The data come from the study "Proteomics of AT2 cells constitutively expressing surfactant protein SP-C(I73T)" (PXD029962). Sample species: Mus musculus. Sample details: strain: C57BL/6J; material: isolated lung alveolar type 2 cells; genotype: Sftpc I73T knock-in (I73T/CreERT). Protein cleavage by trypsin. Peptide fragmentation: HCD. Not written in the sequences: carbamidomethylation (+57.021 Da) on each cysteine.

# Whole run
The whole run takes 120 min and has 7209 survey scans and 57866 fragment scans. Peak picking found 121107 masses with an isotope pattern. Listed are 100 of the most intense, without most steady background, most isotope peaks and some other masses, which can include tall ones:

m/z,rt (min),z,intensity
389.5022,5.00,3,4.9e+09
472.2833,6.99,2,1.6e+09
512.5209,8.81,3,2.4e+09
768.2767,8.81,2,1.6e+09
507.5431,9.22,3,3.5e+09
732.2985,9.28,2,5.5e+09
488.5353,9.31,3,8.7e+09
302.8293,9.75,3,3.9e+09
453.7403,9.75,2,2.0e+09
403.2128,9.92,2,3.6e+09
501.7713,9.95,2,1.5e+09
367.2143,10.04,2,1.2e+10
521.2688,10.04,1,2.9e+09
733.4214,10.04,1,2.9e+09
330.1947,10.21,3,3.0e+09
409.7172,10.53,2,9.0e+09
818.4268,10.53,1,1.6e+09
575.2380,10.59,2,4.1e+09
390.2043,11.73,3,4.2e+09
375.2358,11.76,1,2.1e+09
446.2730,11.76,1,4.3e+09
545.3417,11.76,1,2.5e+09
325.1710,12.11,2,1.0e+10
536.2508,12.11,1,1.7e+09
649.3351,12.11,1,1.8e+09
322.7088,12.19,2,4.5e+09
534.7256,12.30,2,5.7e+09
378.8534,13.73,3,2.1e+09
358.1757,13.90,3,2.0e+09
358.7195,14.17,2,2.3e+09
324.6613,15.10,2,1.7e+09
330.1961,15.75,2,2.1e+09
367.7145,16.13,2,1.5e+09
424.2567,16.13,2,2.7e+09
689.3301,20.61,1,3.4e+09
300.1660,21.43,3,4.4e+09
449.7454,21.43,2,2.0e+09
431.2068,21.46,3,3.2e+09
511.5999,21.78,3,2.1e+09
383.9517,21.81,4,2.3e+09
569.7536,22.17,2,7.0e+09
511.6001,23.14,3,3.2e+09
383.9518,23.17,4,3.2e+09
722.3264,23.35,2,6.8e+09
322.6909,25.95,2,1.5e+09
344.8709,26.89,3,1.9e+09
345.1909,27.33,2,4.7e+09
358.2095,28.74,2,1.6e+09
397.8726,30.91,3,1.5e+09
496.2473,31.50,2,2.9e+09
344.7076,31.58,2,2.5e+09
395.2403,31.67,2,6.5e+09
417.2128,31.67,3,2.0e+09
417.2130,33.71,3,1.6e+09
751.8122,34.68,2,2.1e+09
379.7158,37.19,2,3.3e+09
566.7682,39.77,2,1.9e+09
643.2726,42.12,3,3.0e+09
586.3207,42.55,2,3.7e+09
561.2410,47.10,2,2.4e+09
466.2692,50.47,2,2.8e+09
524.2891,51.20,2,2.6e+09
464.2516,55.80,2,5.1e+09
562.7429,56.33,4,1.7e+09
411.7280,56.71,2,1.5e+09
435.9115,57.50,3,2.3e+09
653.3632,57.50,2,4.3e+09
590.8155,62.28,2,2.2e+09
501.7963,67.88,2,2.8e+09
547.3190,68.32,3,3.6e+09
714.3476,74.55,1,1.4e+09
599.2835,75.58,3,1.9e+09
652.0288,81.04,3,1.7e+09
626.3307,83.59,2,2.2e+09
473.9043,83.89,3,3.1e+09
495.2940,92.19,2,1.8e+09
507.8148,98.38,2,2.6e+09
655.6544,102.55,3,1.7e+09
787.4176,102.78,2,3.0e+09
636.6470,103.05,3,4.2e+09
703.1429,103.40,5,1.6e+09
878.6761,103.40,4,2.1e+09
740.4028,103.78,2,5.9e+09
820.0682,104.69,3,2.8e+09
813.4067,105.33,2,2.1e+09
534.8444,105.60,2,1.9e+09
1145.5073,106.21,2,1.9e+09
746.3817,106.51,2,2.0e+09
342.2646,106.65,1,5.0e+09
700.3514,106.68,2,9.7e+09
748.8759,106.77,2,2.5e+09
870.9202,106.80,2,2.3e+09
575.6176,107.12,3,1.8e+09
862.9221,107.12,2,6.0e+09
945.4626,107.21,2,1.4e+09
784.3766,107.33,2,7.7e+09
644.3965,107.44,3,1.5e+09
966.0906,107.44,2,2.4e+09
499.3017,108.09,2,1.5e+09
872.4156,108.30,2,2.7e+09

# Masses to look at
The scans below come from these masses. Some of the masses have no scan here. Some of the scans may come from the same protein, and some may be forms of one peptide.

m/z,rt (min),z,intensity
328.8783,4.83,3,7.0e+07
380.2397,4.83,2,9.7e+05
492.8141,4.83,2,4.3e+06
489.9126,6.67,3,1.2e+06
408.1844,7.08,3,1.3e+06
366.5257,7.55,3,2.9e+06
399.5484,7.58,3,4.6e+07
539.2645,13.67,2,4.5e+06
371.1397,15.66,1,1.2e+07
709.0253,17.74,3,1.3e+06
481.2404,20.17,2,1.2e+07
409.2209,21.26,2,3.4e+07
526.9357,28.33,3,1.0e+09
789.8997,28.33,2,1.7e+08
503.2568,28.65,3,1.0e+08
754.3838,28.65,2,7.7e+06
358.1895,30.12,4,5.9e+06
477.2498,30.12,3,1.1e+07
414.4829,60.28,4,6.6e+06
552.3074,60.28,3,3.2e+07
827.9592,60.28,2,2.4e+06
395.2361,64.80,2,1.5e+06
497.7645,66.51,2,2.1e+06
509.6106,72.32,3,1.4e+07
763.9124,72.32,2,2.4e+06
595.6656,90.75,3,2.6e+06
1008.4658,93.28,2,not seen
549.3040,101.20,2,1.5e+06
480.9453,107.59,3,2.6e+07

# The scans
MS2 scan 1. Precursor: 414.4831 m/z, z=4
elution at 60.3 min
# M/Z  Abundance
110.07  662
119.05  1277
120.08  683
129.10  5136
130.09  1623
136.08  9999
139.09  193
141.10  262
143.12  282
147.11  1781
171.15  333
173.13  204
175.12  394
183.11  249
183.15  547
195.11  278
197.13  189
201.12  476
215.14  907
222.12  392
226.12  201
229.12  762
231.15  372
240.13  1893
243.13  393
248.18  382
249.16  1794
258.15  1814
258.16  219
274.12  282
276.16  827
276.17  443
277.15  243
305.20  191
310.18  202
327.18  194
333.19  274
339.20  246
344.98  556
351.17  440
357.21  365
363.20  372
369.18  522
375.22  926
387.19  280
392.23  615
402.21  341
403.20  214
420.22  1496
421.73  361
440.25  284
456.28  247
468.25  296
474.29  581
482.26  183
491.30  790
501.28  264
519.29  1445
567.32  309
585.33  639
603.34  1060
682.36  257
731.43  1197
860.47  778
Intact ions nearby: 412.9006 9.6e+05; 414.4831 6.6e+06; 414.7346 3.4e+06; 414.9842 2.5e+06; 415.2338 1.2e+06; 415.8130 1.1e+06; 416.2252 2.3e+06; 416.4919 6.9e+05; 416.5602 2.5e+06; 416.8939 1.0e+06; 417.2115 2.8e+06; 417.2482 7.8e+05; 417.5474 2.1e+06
Best match: KFSGVYLEKEVVEK (0.99)
Source protein: Indolethylamine N-methyltransferase (Inmt, P40936)
Fragment assignments:
| m/z | ion |
|---|---|
| 120.08 | Imm-F |
| 129.10 | y1-H2O |
| 130.09 | y1-NH3 |
| 136.08 | Imm-Y |
| 147.11 | y1 |
| 201.12 | internal EV-CO |
| 215.14 | internal LE-CO |
| 229.12 | internal EV |
| 243.13 | internal LE |
| 248.18 | a2 |
| 249.16 | internal YL-CO |
| 258.15 | y2-H2O |
| 258.16 | b2-H2O |
| 276.16 | y2 |
| 276.17 | b2 |
| 277.15 | internal YL |
| 357.21 | y3-H2O |
| 363.20 | b3 |
| 369.18 | internal EKE-H2O |
| 375.22 | y3 |
| 387.19 | internal EKE |
| 392.23 | a4 |
| 402.21 | b4-H2O |
| 403.20 | b4-NH3 |
| 420.22 | b4 |
| 421.73 | y7-H2O++ |
| 456.28 | y4-H2O |
| 474.29 | y4 |
| 491.30 | a5 |
| 501.28 | b5-H2O |
| 519.29 | b5 |
| 585.33 | y5-H2O |
| 603.34 | y5 |
| 682.36 | b6 |
| 731.43 | y6 |
| 860.47 | y7 |

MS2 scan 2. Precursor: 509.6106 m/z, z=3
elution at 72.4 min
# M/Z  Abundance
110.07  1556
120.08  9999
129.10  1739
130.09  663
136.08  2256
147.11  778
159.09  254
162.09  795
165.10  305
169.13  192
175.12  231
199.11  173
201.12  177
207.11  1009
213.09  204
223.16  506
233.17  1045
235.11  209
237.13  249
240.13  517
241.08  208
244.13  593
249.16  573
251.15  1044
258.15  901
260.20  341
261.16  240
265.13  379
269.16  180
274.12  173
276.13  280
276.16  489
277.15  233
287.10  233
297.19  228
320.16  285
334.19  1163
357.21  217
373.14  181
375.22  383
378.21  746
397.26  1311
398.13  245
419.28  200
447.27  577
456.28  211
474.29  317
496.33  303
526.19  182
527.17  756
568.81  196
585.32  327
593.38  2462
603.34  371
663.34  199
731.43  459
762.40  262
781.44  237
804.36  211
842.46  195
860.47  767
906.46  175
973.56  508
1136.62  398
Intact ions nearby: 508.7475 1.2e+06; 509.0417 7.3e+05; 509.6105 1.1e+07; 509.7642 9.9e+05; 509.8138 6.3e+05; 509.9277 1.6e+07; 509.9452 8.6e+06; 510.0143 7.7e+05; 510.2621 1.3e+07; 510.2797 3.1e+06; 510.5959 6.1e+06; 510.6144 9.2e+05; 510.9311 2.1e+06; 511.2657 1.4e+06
Against scan 1, the neutral mass is about 128.09 Da lighter. The peaks in common include that scan's y1, y2, y3, y4, y5, y6 and y7. Moved by the same mass: scan 1's b3 to 235.11 (b2 here).
Best match: FSGVYLEKEVVEK (0.99)
Source protein: Indolethylamine N-methyltransferase (Inmt, P40936)
Fragment assignments:
| m/z | ion |
|---|---|
| 120.08 | Imm-F |
| 129.10 | y1-H2O |
| 130.09 | y1-NH3 |
| 136.08 | Imm-Y |
| 147.11 | y1 |
| 207.11 | a2 |
| 235.11 | b2 |
| 244.13 | internal SGV |
| 249.16 | internal YL-CO |
| 258.15 | y2-H2O |
| 274.12 | b3-H2O |
| 276.16 | y2 |
| 277.15 | internal YL |
| 320.16 | internal GVY |
| 357.21 | y3-H2O |
| 375.22 | y3 |
| 456.28 | y4-H2O |
| 474.29 | y4 |
| 568.81 | y9++ |
| 585.32 | y5-H2O |
| 603.34 | y5 |
| 731.43 | y6 |
| 842.46 | y7-H2O |
| 860.47 | y7 |
| 973.56 | y8 |
| 1136.62 | y9 |
Probable co-eluting peptide: LFQEDNGMPVHLK [z=3] - y2 260.20, b2 261.16, y3 397.26, y4 496.33, y5 593.38, y7 781.44, b7 804.36

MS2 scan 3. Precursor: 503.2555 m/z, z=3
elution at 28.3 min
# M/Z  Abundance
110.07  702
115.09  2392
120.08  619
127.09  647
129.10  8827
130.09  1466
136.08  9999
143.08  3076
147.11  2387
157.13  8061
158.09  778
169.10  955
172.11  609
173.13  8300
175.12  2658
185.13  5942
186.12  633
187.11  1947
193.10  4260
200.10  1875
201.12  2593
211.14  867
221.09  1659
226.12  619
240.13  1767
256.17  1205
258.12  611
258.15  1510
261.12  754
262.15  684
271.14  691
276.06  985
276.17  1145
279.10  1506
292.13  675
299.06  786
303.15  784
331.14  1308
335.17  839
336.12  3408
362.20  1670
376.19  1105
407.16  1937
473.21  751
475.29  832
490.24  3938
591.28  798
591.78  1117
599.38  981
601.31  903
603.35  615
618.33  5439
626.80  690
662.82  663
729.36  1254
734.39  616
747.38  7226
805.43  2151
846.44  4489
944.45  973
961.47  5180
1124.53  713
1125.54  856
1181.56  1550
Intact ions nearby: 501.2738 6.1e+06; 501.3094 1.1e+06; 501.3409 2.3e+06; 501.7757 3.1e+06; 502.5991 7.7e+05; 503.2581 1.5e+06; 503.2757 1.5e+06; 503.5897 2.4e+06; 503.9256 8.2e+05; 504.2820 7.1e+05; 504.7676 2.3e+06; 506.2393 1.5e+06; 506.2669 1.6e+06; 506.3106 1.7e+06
Best match: LAAAGYDVEKNNSR (0.99)
Source protein: Histone H1.2 (H1-2, P15864) (or a close relative)
Fragment assignments:
| m/z | ion |
|---|---|
| 115.09 | internal AA-CO |
| 136.08 | Imm-Y |
| 143.08 | internal AA |
| 157.13 | a2 |
| 158.09 | y1-NH3 |
| 175.12 | y1 |
| 185.13 | b2 |
| 193.10 | internal GY-CO |
| 200.10 | internal AAG |
| 221.09 | internal GY |
| 240.13 | internal EK-H2O |
| 256.17 | b3 |
| 258.15 | internal EK |
| 262.15 | y2 |
| 271.14 | internal AAAG |
| 279.10 | internal YD |
| 292.13 | internal AGY |
| 336.12 | internal GYD |
| 376.19 | y3 |
| 407.16 | internal AGYD |
| 473.21 | y4-NH3 |
| 490.24 | y4 |
| 591.28 | y10++ |
| 591.78 | y10++ iso1 |
| 601.31 | y5-NH3 |
| 618.33 | y5 |
| 626.80 | y11++ |
| 729.36 | y6-H2O |
| 747.38 | y6 |
| 846.44 | y7 |
| 944.45 | y8-NH3 |
| 961.47 | y8 |
| 1124.53 | y9 |
| 1125.54 | y9 iso1 |
| 1181.56 | y10 |

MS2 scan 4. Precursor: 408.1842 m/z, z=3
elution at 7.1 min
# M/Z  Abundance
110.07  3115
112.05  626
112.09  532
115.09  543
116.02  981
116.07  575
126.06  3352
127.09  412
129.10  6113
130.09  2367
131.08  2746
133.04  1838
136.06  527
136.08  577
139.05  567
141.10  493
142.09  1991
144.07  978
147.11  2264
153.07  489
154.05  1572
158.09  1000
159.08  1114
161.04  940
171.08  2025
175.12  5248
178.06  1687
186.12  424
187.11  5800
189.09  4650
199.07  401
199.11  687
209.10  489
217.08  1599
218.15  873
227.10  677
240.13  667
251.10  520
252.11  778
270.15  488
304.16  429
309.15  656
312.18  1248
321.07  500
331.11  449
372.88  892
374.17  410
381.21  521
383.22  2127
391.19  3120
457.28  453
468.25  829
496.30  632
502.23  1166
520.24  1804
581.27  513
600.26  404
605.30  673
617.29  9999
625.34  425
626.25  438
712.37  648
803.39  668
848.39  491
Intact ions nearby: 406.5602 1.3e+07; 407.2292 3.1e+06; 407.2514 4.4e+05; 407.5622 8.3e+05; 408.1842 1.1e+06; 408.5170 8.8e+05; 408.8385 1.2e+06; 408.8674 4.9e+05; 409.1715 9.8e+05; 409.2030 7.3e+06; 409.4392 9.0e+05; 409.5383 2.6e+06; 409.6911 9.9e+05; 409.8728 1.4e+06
Best match: SESAENHSYAK (0.99)
Source protein: Erbin (Erbin, Q80TH2)
Fragment assignments:
| m/z | ion |
|---|---|
| 110.07 | Imm-H |
| 129.10 | y1-H2O |
| 130.09 | y1-NH3 |
| 136.08 | Imm-Y |
| 147.11 | y1 |
| 189.09 | a2 |
| 199.07 | b2-H2O |
| 217.08 | b2 |
| 218.15 | y2 |
| 381.21 | y3 |
| 468.25 | y4 |
| 605.30 | y5 |
| 848.39 | y7 |

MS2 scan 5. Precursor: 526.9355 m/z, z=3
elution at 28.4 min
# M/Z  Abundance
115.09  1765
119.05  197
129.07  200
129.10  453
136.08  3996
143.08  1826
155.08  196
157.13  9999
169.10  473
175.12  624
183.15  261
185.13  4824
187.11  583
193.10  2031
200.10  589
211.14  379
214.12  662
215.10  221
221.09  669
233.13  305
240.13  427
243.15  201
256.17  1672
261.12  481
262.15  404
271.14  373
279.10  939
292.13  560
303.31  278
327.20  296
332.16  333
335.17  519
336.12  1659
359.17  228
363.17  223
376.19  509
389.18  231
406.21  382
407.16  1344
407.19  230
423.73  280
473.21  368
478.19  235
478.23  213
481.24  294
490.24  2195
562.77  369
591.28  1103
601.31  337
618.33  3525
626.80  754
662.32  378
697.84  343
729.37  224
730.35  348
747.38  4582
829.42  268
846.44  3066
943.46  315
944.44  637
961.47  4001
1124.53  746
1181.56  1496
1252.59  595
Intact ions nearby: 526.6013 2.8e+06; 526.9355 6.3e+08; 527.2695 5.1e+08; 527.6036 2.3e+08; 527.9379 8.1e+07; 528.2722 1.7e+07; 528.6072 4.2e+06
Relative to scan 3, this peptide measures about 71.04 Da heavier. Recurring here: that scan's y3, y4, y6, y7, y9, y10, y10++ and y11++. Shifted by that mass: scan 3's b2 to 256.17 (b3 here), b3 to 327.20 (b4 here).
Best match: ALAAAGYDVEKNNSR (0.99)
Source protein: Histone H1.2 (H1-2, P15864) (or a close relative)
Fragment assignments:
| m/z | ion |
|---|---|
| 115.09 | internal AA-CO |
| 129.07 | internal AG |
| 136.08 | Imm-Y |
| 143.08 | internal AA |
| 157.13 | a2 |
| 175.12 | y1 |
| 185.13 | b2 |
| 187.11 | internal DV-CO |
| 193.10 | internal GY-CO |
| 200.10 | internal AAG |
| 214.12 | internal AAA |
| 215.10 | internal DV |
| 221.09 | internal GY |
| 243.15 | internal KN |
| 256.17 | b3 |
| 262.15 | y2 |
| 271.14 | internal AAAG |
| 279.10 | internal YD |
| 292.13 | internal AGY |
| 327.20 | b4 |
| 336.12 | internal GYD |
| 359.17 | y3-NH3 |
| 363.17 | internal AAGY |
| 376.19 | y3 |
| 407.16 | internal AGYD |
| 423.73 | y7++ |
| 473.21 | y4-NH3 |
| 481.24 | y8++ |
| 490.24 | y4 |
| 562.77 | y9++ |
| 591.28 | y10++ |
| 601.31 | y5-NH3 |
| 626.80 | y11++ |
| 662.32 | y12++ |
| 697.84 | y13++ |
| 729.37 | y6-H2O |
| 730.35 | y6-NH3 |
| 747.38 | y6 |
| 829.42 | y7-NH3 |
| 846.44 | y7 |
| 943.46 | b10-H2O |
| 944.44 | y8-NH3 |
| 961.47 | b10 |
| 1124.53 | y9 |
| 1181.56 | y10 |
| 1252.59 | y11 |

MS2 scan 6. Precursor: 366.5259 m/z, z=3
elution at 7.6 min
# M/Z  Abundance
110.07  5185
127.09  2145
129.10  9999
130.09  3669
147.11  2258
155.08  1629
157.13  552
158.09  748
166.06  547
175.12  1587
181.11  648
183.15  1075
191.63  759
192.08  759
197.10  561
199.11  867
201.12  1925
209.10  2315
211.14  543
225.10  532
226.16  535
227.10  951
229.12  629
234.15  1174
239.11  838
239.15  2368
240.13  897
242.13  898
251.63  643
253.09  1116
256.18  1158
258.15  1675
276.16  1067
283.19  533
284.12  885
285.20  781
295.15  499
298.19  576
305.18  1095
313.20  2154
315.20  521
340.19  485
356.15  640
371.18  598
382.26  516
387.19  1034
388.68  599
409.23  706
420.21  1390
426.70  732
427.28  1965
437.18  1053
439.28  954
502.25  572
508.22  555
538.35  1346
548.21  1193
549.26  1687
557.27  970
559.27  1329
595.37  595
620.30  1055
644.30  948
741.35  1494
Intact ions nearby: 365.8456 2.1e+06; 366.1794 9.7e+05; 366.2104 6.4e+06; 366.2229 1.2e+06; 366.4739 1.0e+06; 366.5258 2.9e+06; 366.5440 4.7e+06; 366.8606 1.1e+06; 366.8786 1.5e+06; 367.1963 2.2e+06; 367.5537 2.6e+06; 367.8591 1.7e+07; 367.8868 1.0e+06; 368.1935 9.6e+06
Best match: KVEPSHDASK (0.99)
Source protein: Filamin-A (Flna, Q8BTM8)
Fragment assignments:
| m/z | ion |
|---|---|
| 110.07 | Imm-H |
| 129.10 | y1-H2O |
| 130.09 | y1-NH3 |
| 147.11 | y1 |
| 211.14 | b2-NH3 |
| 234.15 | y2 |
| 305.18 | y3 |
| 340.19 | b3-NH3 |
| 371.18 | y7++ |
| 388.68 | b7-NH3++ |
| 420.21 | y4 |
| 426.70 | y8-H2O++ |
| 437.18 | internal PSHD |
| 508.22 | internal PSHDA |
| 557.27 | y5 |
| 644.30 | y6 |
| 741.35 | y7 |

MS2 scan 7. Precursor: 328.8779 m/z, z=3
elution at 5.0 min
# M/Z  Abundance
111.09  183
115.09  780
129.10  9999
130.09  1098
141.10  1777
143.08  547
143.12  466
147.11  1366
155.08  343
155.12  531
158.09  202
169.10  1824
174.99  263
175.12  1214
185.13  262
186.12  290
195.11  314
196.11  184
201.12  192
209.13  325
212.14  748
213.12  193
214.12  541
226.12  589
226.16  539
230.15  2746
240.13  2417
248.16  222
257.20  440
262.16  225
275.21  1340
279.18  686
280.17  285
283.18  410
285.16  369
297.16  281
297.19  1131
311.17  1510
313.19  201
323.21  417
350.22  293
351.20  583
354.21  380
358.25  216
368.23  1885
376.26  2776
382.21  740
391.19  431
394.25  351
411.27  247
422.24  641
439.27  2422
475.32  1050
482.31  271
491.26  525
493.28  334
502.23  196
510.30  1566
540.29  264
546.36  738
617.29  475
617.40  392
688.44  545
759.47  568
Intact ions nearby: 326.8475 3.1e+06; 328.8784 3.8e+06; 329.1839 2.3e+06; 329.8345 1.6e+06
Best match: KPAAAAVTKK (0.99)
Source protein: Histone H1.2 (H1-2, P15864)
Fragment assignments:
| m/z | ion |
|---|---|
| 129.10 | y1-H2O |
| 130.09 | y1-NH3 |
| 147.11 | y1 |
| 209.13 | b2-NH3 |
| 214.12 | internal AAA |
| 226.16 | b2 |
| 230.15 | y7+++ |
| 240.13 | internal PAA |
| 257.20 | y2-H2O |
| 275.21 | y2 |
| 279.18 | b3-H2O |
| 280.17 | b3-NH3 |
| 285.16 | internal AAAA |
| 297.19 | b3 |
| 311.17 | internal PAAA |
| 313.19 | internal AAAV |
| 350.22 | b4-H2O |
| 351.20 | b4-NH3 |
| 358.25 | y3-H2O |
| 368.23 | b4 |
| 376.26 | y3 |
| 382.21 | internal PAAAA |
| 411.27 | a5 |
| 422.24 | b5-NH3 |
| 439.27 | b5 |
| 475.32 | y4 |
| 482.31 | a6 |
| 493.28 | b6-NH3 |
| 510.30 | b6 |
| 546.36 | y5 |
| 617.40 | y6 |
| 688.44 | y7 |
| 759.47 | y8 |

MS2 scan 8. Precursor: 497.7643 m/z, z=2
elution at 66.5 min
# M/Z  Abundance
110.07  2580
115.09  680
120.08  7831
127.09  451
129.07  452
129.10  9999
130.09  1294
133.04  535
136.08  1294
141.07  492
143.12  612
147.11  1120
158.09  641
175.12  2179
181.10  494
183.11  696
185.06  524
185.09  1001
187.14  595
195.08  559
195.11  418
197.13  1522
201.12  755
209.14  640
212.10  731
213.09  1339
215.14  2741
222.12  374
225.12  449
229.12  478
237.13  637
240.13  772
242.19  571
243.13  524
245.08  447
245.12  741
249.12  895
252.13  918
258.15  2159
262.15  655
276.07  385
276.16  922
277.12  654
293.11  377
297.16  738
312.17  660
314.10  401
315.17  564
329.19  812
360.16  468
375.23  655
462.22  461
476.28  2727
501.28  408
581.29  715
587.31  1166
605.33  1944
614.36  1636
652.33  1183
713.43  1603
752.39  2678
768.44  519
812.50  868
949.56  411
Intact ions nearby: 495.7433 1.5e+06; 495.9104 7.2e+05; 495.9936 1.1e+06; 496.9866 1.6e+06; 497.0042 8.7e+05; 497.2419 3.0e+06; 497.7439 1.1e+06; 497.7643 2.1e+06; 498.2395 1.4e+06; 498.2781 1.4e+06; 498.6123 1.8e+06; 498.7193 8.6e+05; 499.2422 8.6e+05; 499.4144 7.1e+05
Best match: ELFETISR (0.99)
Source protein: Cytoplasmic dynein 2 heavy chain 1 (Dync2h1, Q45VK7)
Fragment assignments:
| m/z | ion |
|---|---|
| 120.08 | Imm-F |
| 158.09 | y1-NH3 |
| 175.12 | y1 |
| 215.14 | a2 |
| 225.12 | b2-H2O |
| 243.13 | b2 |
| 245.12 | y2-NH3 |
| 262.15 | y2 |
| 375.23 | y3 |
| 476.28 | y4 |
| 587.31 | y5-H2O |
| 605.33 | y5 |
| 752.39 | y6 |

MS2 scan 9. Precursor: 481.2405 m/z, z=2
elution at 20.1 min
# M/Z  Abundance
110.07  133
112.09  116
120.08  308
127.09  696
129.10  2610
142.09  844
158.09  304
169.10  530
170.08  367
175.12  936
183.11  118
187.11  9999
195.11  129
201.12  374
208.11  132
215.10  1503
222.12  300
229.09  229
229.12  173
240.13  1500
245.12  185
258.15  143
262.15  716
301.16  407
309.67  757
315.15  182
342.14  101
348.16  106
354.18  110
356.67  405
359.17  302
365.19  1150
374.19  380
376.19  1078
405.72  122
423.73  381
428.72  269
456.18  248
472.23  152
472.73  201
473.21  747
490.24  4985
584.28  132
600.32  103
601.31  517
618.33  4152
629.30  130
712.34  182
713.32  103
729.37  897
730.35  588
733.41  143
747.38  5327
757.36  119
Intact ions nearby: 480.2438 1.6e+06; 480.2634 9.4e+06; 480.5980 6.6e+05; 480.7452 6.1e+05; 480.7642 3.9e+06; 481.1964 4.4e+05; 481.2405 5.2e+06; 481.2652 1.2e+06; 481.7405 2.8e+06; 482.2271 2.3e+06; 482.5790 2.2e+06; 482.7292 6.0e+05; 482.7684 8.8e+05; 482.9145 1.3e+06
Relative to scan 3, this peptide measures about 546.28 Da lighter. The peaks in common include that scan's y1, y2, y3, y4, y5 and y6.
Best match: DVEKNNSR (0.99)
Source protein: Histone H1.2 (H1-2, P15864) (or a close relative)
Fragment assignments:
| m/z | ion |
|---|---|
| 112.09 | Imm-R-NH3 |
| 158.09 | y1-NH3 |
| 175.12 | y1 |
| 187.11 | a2 |
| 201.12 | internal VE-CO |
| 215.10 | b2 |
| 229.09 | internal NN |
| 229.12 | internal VE |
| 240.13 | internal EK-H2O |
| 245.12 | y2-NH3 |
| 258.15 | internal EK |
| 262.15 | y2 |
| 301.16 | y5-NH3++ |
| 309.67 | y5++ |
| 359.17 | y3-NH3 |
| 365.19 | y6-H2O++ |
| 374.19 | y6++ |
| 376.19 | y3 |
| 423.73 | y7++ |
| 472.23 | y4-H2O |
| 472.73 | precursor-NH3++ |
| 473.21 | y4-NH3 |
| 490.24 | y4 |
| 600.32 | y5-H2O |
| 601.31 | y5-NH3 |
| 618.33 | y5 |
| 729.37 | y6-H2O |
| 730.35 | y6-NH3 |
| 747.38 | y6 |

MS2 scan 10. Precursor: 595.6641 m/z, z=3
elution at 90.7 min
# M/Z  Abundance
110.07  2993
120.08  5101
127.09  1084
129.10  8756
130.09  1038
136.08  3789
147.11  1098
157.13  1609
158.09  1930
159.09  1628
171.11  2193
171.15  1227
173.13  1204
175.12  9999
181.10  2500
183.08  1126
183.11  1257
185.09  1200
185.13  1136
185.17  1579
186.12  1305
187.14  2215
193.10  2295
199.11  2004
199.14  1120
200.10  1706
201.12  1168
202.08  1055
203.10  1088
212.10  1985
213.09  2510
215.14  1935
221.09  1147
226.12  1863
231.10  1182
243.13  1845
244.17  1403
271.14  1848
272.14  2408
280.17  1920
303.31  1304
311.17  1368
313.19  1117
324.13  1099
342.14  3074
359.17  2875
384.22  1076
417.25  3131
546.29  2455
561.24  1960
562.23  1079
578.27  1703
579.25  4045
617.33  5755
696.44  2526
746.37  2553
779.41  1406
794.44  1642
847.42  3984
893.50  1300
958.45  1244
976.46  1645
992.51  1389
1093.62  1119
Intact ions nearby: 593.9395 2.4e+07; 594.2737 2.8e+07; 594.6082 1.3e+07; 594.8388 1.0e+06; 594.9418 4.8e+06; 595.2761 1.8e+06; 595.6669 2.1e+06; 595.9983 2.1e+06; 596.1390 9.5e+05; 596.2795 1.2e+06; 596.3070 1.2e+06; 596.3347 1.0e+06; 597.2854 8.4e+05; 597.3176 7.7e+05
Best match: LKAQALAIETEAELER (0.98)
Source protein: Major vault protein (Mvp, Q9EQK5)
Fragment assignments:
| m/z | ion |
|---|---|
| 158.09 | y1-NH3 |
| 175.12 | y1 |
| 271.14 | internal AQA |
| 313.19 | internal QAL |
| 384.22 | internal AQAL |
| 417.25 | y3 |
| 546.29 | y4 |
| 617.33 | y5 |
| 696.44 | b7 |
| 746.37 | y6 |
| 847.42 | y7 |
| 958.45 | y8-H2O |
| 976.46 | y8 |

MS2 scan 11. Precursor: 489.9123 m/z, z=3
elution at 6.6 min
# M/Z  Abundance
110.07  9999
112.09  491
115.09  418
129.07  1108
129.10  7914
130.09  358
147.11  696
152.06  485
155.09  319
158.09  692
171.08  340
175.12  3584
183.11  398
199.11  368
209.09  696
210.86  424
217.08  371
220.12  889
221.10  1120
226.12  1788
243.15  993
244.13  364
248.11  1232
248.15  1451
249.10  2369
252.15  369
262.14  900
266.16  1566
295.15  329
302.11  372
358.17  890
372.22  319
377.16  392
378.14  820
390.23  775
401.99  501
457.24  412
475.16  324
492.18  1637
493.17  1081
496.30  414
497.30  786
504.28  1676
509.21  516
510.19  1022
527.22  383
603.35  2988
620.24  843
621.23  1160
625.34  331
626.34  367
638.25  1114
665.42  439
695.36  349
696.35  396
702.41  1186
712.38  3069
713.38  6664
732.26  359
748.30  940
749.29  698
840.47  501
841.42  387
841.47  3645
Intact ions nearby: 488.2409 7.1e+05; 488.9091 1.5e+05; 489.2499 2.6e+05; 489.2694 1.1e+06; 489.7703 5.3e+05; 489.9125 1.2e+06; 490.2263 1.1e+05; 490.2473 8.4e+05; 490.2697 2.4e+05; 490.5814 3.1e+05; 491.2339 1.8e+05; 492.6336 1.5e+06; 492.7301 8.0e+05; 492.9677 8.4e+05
Best match: QHEDQQVVNKDK (0.99)
Source protein: Erbin (Erbin, Q80TH2)
Fragment assignments:
| m/z | ion |
|---|---|
| 110.07 | Imm-H |
| 129.10 | y1-H2O |
| 130.09 | y1-NH3 |
| 147.11 | y1 |
| 243.15 | internal NK |
| 244.13 | y2-H2O |
| 248.11 | b2-H2O |
| 249.10 | b2-NH3 |
| 262.14 | y2 |
| 358.17 | internal NKD |
| 372.22 | y3-H2O |
| 377.16 | b3-H2O |
| 378.14 | b3-NH3 |
| 390.23 | y3 |
| 457.24 | internal VNKD |
| 492.18 | b4-H2O |
| 493.17 | b4-NH3 |
| 504.28 | y4 |
| 510.19 | b4 |
| 603.35 | y5 |
| 620.24 | b5-H2O |
| 621.23 | b5-NH3 |
| 638.25 | b5 |
| 702.41 | y6 |
| 748.30 | b6-H2O |
| 749.29 | b6-NH3 |

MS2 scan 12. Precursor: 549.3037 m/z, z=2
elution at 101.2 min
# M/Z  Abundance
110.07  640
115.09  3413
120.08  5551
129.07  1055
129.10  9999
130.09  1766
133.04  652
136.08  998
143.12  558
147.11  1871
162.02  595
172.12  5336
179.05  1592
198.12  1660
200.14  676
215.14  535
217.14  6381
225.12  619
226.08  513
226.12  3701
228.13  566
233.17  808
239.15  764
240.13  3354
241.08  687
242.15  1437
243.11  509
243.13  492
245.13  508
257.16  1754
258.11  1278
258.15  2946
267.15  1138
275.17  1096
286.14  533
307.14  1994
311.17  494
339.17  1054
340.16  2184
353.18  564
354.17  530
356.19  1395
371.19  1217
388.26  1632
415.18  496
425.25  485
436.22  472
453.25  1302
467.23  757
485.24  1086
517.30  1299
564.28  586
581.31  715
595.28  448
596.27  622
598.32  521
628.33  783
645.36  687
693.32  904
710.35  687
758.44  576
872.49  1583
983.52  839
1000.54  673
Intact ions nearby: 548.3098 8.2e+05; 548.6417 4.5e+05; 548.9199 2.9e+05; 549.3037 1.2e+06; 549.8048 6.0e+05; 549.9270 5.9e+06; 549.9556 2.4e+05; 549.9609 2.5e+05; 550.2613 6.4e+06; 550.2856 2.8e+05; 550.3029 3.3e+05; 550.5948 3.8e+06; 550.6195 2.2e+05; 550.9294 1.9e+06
Best match: PQNLQELQK (0.99)
Source protein: Indolethylamine N-methyltransferase (Inmt, P40936)
Fragment assignments:
| m/z | ion |
|---|---|
| 129.10 | y1-H2O |
| 130.09 | y1-NH3 |
| 147.11 | y1 |
| 198.12 | a2 |
| 226.12 | b2 |
| 257.16 | y2-H2O |
| 258.15 | y2-NH3 |
| 275.17 | y2 |
| 340.16 | b3 |
| 353.18 | internal LQE-H2O |
| 356.19 | internal QNL |
| 371.19 | internal LQE |
| 388.26 | y3 |
| 425.25 | a4 |
| 436.22 | b4-NH3 |
| 453.25 | b4 |
| 485.24 | internal NLQE |
| 517.30 | y4 |
| 564.28 | b5-NH3 |
| 581.31 | b5 |
| 628.33 | y5-NH3 |
| 645.36 | y5 |
| 693.32 | b6-NH3 |
| 710.35 | b6 |
| 758.44 | y6 |
| 872.49 | y7 |
| 983.52 | y8-NH3 |
| 1000.54 | y8 |

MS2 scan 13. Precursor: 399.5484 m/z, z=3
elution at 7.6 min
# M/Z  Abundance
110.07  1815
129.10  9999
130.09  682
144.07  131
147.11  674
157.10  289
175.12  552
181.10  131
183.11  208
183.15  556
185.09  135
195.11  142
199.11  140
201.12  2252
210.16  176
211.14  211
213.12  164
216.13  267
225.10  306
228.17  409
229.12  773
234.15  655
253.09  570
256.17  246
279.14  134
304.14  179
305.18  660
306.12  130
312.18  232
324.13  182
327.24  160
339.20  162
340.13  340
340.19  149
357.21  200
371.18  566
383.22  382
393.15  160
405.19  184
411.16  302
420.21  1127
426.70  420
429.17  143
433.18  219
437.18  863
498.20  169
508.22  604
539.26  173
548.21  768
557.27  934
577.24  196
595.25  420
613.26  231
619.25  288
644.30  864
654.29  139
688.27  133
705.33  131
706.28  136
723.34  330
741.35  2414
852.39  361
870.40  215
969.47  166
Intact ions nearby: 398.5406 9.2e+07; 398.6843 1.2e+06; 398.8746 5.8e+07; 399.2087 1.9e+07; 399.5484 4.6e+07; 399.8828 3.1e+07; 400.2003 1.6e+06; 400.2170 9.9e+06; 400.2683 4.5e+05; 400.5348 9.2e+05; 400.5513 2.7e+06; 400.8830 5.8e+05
Against scan 6, the neutral mass is about 99.07 Da heavier. The two peak together, so the shorter may have broken off the longer in the ion source. The peaks in common include scan 6's y1, y2, y3, y4, y5, y6, y7 and y7++.
Best match: VKVEPSHDASK (0.99)
Source protein: Filamin-A (Flna, Q8BTM8)
Fragment assignments:
| m/z | ion |
|---|---|
| 110.07 | Imm-H |
| 129.10 | y1-H2O |
| 130.09 | y1-NH3 |
| 147.11 | y1 |
| 210.16 | b2-H2O |
| 211.14 | b2-NH3 |
| 216.13 | y2-H2O |
| 228.17 | b2 |
| 234.15 | y2 |
| 279.14 | y5++ |
| 305.18 | y3 |
| 324.13 | internal HDA |
| 327.24 | b3 |
| 339.20 | internal KVE-H2O |
| 340.13 | internal SHD |
| 357.21 | internal KVE |
| 371.18 | y7++ |
| 411.16 | internal SHDA |
| 420.21 | y4 |
| 426.70 | y8-H2O++ |
| 437.18 | internal PSHD |
| 508.22 | internal PSHDA |
| 539.26 | y5-H2O |
| 557.27 | y5 |
| 595.25 | internal PSHDAS |
| 644.30 | y6 |
| 723.34 | y7-H2O |
| 741.35 | y7 |
| 852.39 | y8-H2O |
| 870.40 | y8 |
| 969.47 | y9 |

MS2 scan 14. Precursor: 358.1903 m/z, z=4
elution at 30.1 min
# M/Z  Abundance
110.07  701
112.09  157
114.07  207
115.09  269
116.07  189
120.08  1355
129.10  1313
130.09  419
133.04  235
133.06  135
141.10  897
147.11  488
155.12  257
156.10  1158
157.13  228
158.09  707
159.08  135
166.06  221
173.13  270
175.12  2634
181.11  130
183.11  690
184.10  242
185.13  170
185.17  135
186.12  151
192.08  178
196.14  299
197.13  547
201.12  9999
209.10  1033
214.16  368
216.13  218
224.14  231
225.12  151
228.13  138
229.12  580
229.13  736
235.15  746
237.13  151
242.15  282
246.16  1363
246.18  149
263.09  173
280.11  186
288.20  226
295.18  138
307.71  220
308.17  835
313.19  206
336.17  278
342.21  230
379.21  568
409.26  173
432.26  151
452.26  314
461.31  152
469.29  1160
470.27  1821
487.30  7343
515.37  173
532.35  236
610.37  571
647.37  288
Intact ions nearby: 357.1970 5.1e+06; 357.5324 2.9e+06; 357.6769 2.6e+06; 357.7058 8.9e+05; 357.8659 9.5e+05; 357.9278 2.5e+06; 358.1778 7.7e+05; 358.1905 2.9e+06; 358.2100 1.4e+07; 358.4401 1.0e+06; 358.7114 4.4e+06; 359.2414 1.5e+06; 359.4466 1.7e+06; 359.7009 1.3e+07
Best match: AHVAPCFDASKVK (0.90)
Source protein: Filamin-A (Flna, Q8BTM8)
Fragment assignments:
| m/z | ion |
|---|---|
| 110.07 | Imm-H |
| 120.08 | Imm-F |
| 129.10 | y1-H2O |
| 130.09 | y1-NH3 |
| 133.04 | Imm-C(cam) |
| 147.11 | y1 |
| 181.11 | a2 |
| 209.10 | b2 |
| 246.18 | y2 |
| 308.17 | b3 |
| 379.21 | b4 |
| 461.31 | y4 |
| 532.35 | y5 |
| 647.37 | y6 |

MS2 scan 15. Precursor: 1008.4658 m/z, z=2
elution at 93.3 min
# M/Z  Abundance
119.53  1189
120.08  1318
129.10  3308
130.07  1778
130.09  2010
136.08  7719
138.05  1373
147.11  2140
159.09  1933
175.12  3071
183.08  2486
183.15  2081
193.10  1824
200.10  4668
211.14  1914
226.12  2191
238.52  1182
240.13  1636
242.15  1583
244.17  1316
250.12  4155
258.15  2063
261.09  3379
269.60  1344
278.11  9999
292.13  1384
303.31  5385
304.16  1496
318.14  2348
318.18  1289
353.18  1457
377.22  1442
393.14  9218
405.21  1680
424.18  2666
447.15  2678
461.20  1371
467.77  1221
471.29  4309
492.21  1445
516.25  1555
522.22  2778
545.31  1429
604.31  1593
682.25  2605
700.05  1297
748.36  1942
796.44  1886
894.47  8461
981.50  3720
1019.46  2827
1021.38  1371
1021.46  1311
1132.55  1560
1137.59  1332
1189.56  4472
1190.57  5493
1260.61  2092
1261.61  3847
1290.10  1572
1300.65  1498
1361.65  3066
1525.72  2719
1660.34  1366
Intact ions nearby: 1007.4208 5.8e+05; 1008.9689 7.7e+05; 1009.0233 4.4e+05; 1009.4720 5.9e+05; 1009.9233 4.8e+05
Best match: NYDVYTAGLSEEEQLER (0.99)
Source protein: Rhomboid-related protein 4 (Rhbdd1, Q8BHC7)
Fragment assignments:
| m/z | ion |
|---|---|
| 136.08 | Imm-Y |
| 175.12 | y1 |
| 240.13 | internal GLS-H2O |
| 242.15 | internal AGL |
| 250.12 | a2 |
| 258.15 | internal GLS |
| 261.09 | b2-NH3 |
| 278.11 | b2 |
| 304.16 | y2 |
| 393.14 | b3 |
| 492.21 | b4 |
| 545.31 | y4 |
| 1019.46 | y8 |
| 1132.55 | y9 |
| 1189.56 | y10 |
| 1190.57 | y10 iso1 |
| 1260.61 | y11 |
| 1361.65 | y12 |

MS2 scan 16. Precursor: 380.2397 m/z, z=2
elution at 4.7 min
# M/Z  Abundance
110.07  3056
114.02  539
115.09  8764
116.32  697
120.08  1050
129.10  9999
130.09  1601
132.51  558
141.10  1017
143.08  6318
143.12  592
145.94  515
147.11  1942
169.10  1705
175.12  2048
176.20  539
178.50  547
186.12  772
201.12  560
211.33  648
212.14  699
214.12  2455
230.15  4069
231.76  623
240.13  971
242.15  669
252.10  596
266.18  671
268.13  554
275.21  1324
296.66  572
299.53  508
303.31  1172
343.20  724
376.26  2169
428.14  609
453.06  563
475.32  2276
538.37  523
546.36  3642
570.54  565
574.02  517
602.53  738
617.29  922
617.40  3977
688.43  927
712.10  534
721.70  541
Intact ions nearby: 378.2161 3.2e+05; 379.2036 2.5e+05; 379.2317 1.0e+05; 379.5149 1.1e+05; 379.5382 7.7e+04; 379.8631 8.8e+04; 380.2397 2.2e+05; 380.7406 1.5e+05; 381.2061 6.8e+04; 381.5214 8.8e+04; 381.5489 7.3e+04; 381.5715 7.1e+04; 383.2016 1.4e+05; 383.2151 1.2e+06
Compared with scan 7, the neutral mass is about 225.15 Da lighter. The two peak together, so the shorter may have broken off the longer in the ion source. Shared peaks include scan 7's y1, y2, y3, y4, y5, y6 and y7. Shifted by that mass: scan 7's b4 to 143.08 (b2 here), b5 to 214.12 (b3 here).
Best match: AAAAVTKK (0.99)
Source protein: Histone H1.2 (H1-2, P15864)
Fragment assignments:
| m/z | ion |
|---|---|
| 115.09 | a2 |
| 129.10 | y1-H2O |
| 130.09 | y1-NH3 |
| 143.08 | b2 |
| 147.11 | y1 |
| 186.12 | a3 |
| 201.12 | internal VT |
| 212.14 | internal TK-H2O |
| 214.12 | b3 |
| 230.15 | internal TK |
| 242.15 | internal AAV |
| 275.21 | y2 |
| 343.20 | internal AAVT |
| 376.26 | y3 |
| 475.32 | y4 |
| 546.36 | y5 |
| 617.40 | y6 |
| 688.43 | y7 |

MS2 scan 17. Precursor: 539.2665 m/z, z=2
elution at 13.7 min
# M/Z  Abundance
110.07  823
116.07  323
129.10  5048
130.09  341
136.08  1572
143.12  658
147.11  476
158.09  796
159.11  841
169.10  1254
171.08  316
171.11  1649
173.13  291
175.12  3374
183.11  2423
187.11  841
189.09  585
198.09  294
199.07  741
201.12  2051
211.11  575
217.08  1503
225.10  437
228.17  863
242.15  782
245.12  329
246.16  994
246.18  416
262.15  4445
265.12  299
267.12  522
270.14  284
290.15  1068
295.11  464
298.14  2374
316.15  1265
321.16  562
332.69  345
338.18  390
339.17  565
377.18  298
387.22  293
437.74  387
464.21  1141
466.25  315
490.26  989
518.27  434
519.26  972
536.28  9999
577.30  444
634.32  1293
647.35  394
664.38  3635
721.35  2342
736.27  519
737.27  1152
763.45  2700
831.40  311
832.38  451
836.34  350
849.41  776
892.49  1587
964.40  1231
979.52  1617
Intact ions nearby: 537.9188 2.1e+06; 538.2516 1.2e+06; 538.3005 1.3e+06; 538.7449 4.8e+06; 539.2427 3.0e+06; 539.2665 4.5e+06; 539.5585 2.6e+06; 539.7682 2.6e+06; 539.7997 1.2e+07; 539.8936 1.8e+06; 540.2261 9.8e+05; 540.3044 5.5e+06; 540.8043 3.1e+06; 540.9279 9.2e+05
Best match: EVQSGLSDSR (0.99)
Source protein: Cytoplasmic dynein 2 heavy chain 1 (Dync2h1, Q45VK7)
Fragment assignments:
| m/z | ion |
|---|---|
| 158.09 | y1-NH3 |
| 175.12 | y1 |
| 201.12 | a2 |
| 211.11 | b2-H2O |
| 245.12 | y2-NH3 |
| 262.15 | y2 |
| 339.17 | b3-H2O |
| 377.18 | y3 |
| 464.21 | y4 |
| 577.30 | y5 |
| 634.32 | y6 |
| 721.35 | y7 |
| 831.40 | y8-H2O |
| 832.38 | y8-NH3 |
| 849.41 | y8 |
Probable co-eluting peptide: VSEVKPTYR [z=2] - b2 187.11, b3 316.15, y2 338.18, y4 536.28, y5 664.38, y6 763.45, y7 892.49, y8 979.52

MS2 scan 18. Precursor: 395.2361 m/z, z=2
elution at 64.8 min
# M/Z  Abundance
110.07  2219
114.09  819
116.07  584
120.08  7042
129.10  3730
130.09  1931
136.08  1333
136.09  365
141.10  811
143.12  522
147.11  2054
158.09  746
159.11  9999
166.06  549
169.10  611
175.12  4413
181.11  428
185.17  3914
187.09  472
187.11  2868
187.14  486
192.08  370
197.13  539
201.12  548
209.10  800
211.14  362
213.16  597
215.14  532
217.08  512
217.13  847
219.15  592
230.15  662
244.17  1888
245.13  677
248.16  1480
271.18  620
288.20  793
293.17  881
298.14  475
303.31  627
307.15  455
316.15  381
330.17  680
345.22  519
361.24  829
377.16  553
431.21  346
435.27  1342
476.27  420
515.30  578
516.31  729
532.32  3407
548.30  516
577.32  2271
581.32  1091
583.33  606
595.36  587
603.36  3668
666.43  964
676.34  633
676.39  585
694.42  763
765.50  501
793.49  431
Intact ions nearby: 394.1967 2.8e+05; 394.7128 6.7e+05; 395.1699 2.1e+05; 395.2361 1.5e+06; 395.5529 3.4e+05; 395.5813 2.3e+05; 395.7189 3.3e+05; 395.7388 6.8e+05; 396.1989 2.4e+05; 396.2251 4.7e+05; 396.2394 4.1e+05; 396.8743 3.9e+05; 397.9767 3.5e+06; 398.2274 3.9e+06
Best match: SVAPFLR (0.99)
Source protein: Chitinase-3-like protein 1 (Chi3l1, Q61362)
Fragment assignments:
| m/z | ion |
|---|---|
| 120.08 | Imm-F |
| 158.09 | y1-NH3 |
| 159.11 | a2 |
| 169.10 | b2-H2O |
| 175.12 | y1 |
| 187.11 | b2 |
| 217.13 | internal PF-CO |
| 230.15 | a3 |
| 245.13 | internal PF |
| 271.18 | y2-NH3 |
| 288.20 | y2 |
| 435.27 | y3 |
| 515.30 | y4-NH3 |
| 532.32 | y4 |
| 603.36 | y5 |

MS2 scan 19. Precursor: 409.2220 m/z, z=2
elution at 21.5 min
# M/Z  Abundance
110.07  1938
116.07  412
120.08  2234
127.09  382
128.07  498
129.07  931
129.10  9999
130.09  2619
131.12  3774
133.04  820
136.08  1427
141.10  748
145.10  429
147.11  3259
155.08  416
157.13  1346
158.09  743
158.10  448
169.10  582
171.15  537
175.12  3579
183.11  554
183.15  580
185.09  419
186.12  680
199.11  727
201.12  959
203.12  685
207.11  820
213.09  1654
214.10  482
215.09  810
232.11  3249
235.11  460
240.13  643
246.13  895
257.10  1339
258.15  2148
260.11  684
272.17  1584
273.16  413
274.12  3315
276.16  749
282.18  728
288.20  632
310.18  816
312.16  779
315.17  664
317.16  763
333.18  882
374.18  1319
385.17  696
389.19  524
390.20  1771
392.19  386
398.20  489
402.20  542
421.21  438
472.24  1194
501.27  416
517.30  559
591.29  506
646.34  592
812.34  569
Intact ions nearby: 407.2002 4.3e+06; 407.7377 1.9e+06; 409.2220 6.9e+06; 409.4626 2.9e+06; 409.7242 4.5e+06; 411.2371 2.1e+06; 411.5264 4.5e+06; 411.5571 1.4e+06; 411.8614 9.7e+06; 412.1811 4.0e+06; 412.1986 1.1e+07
Best match: no peptide assigned

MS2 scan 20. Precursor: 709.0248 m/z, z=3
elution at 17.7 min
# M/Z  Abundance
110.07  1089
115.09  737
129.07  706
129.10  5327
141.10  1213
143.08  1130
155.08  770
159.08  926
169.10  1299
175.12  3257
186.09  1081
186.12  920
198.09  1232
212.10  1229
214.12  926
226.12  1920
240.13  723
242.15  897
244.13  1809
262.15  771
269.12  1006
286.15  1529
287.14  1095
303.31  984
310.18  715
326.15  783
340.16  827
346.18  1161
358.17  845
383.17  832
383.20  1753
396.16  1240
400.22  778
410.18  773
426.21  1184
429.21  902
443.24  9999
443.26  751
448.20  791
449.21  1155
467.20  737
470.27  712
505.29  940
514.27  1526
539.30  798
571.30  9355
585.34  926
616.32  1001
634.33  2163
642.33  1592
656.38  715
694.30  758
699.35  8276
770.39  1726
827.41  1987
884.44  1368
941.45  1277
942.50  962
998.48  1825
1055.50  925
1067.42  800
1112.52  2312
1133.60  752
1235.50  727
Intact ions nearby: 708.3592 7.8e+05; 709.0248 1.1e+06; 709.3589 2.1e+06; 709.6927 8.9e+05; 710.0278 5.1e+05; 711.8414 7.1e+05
Best match: GKGTVAAAASGAAGGGGGGAGAGAPGGGR (0.98)
Source protein: Integrator complex subunit 3 (Ints3, Q7TPD0)
Fragment assignments:
| m/z | ion |
|---|---|
| 115.09 | internal AA-CO |
| 129.07 | internal GA |
| 143.08 | internal AA |
| 155.08 | internal PG |
| 159.08 | internal GT |
| 169.10 | b2-NH3 |
| 175.12 | y1 |
| 186.09 | internal AGG |
| 186.12 | b2 |
| 212.10 | internal PGG |
| 214.12 | internal AAA |
| 226.12 | b3-NH3 |
| 242.15 | internal VAA |
| 269.12 | internal PGGG |
| 286.15 | y7++ |
| 287.14 | internal AASG |
| 346.18 | y4 |
| 426.21 | y5-NH3 |
| 443.24 | y5 |
| 443.26 | b5 |
| 514.27 | y6 |
| 571.30 | y7 |
| 585.34 | b7 |
| 642.33 | y8 |
| 656.38 | b8 |
| 699.35 | y9 |
| 770.39 | y10 |
| 827.41 | y11 |
| 884.44 | y12 |
| 941.45 | y13 |
| 942.50 | b12 |
| 998.48 | y14 |
| 1055.50 | y15 |
| 1112.52 | y16 |

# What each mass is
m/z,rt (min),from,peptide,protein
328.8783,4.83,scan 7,KPAAAAVTKK,H1-2
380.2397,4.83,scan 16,AAAAVTKK,H1-2
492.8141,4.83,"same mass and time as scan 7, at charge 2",KPAAAAVTKK,H1-2
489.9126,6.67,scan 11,QHEDQQVVNKDK,Erbin
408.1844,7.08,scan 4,SESAENHSYAK,Erbin
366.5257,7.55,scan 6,KVEPSHDASK,Flna
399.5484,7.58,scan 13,VKVEPSHDASK,Flna
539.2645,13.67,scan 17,EVQSGLSDSR,Dync2h1
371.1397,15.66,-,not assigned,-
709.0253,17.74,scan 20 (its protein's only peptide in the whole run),GKGTVAAAASGAAGGGGGGAGAGAPGGGR,Ints3 (rests on one peptide)
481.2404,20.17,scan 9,DVEKNNSR,H1-2 (or a close relative)
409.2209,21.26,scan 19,not assigned,-
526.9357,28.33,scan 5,ALAAAGYDVEKNNSR,H1-2 (or a close relative)
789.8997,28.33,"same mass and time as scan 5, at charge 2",ALAAAGYDVEKNNSR,H1-2 (or a close relative)
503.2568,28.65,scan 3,LAAAGYDVEKNNSR,H1-2 (or a close relative)
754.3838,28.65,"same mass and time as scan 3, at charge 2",LAAAGYDVEKNNSR,H1-2 (or a close relative)
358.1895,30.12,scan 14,AHVAPCFDASKVK,Flna
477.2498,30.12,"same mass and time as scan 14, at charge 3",AHVAPCFDASKVK,Flna
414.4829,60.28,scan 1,KFSGVYLEKEVVEK,Inmt
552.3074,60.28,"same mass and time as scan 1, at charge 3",KFSGVYLEKEVVEK,Inmt
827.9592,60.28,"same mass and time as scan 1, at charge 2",KFSGVYLEKEVVEK,Inmt
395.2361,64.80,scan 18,SVAPFLR,Chi3l1
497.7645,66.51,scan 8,ELFETISR,Dync2h1
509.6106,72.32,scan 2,FSGVYLEKEVVEK,Inmt
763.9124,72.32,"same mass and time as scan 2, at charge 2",FSGVYLEKEVVEK,Inmt
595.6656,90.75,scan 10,LKAQALAIETEAELER,Mvp
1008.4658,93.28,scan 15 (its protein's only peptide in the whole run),NYDVYTAGLSEEEQLER,Rhbdd1 (rests on one peptide)
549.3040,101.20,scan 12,PQNLQELQK,Inmt
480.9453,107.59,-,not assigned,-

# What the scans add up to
- Scans 1, 2 and 12: 3 peptides of Indolethylamine N-methyltransferase (Inmt, P40936). These scans cover residues 89-97 and 211-224 of its 264 residues.
- Scans 3, 5, 7, 9 and 16: 5 peptides of Histone H1.2 (H1-2, P15864). These scans cover residues 65-79 and 160-169 of its 212 residues. 3 of the peptides could also come from a close relative.
- Scans 4 and 11: 2 peptides of Erbin (Erbin, Q80TH2). These scans cover residues 520-531 and 1011-1021 of its 1402 residues.
- Scans 6, 13 and 14: 3 peptides of Filamin-A (Flna, Q8BTM8). These scans cover residues 864-874 and 1152-1164 of its 2647 residues.
- Scans 8 and 17: 2 peptides of Cytoplasmic dynein 2 heavy chain 1 (Dync2h1, Q45VK7). These scans cover residues 200-207 and 541-550 of its 4306 residues.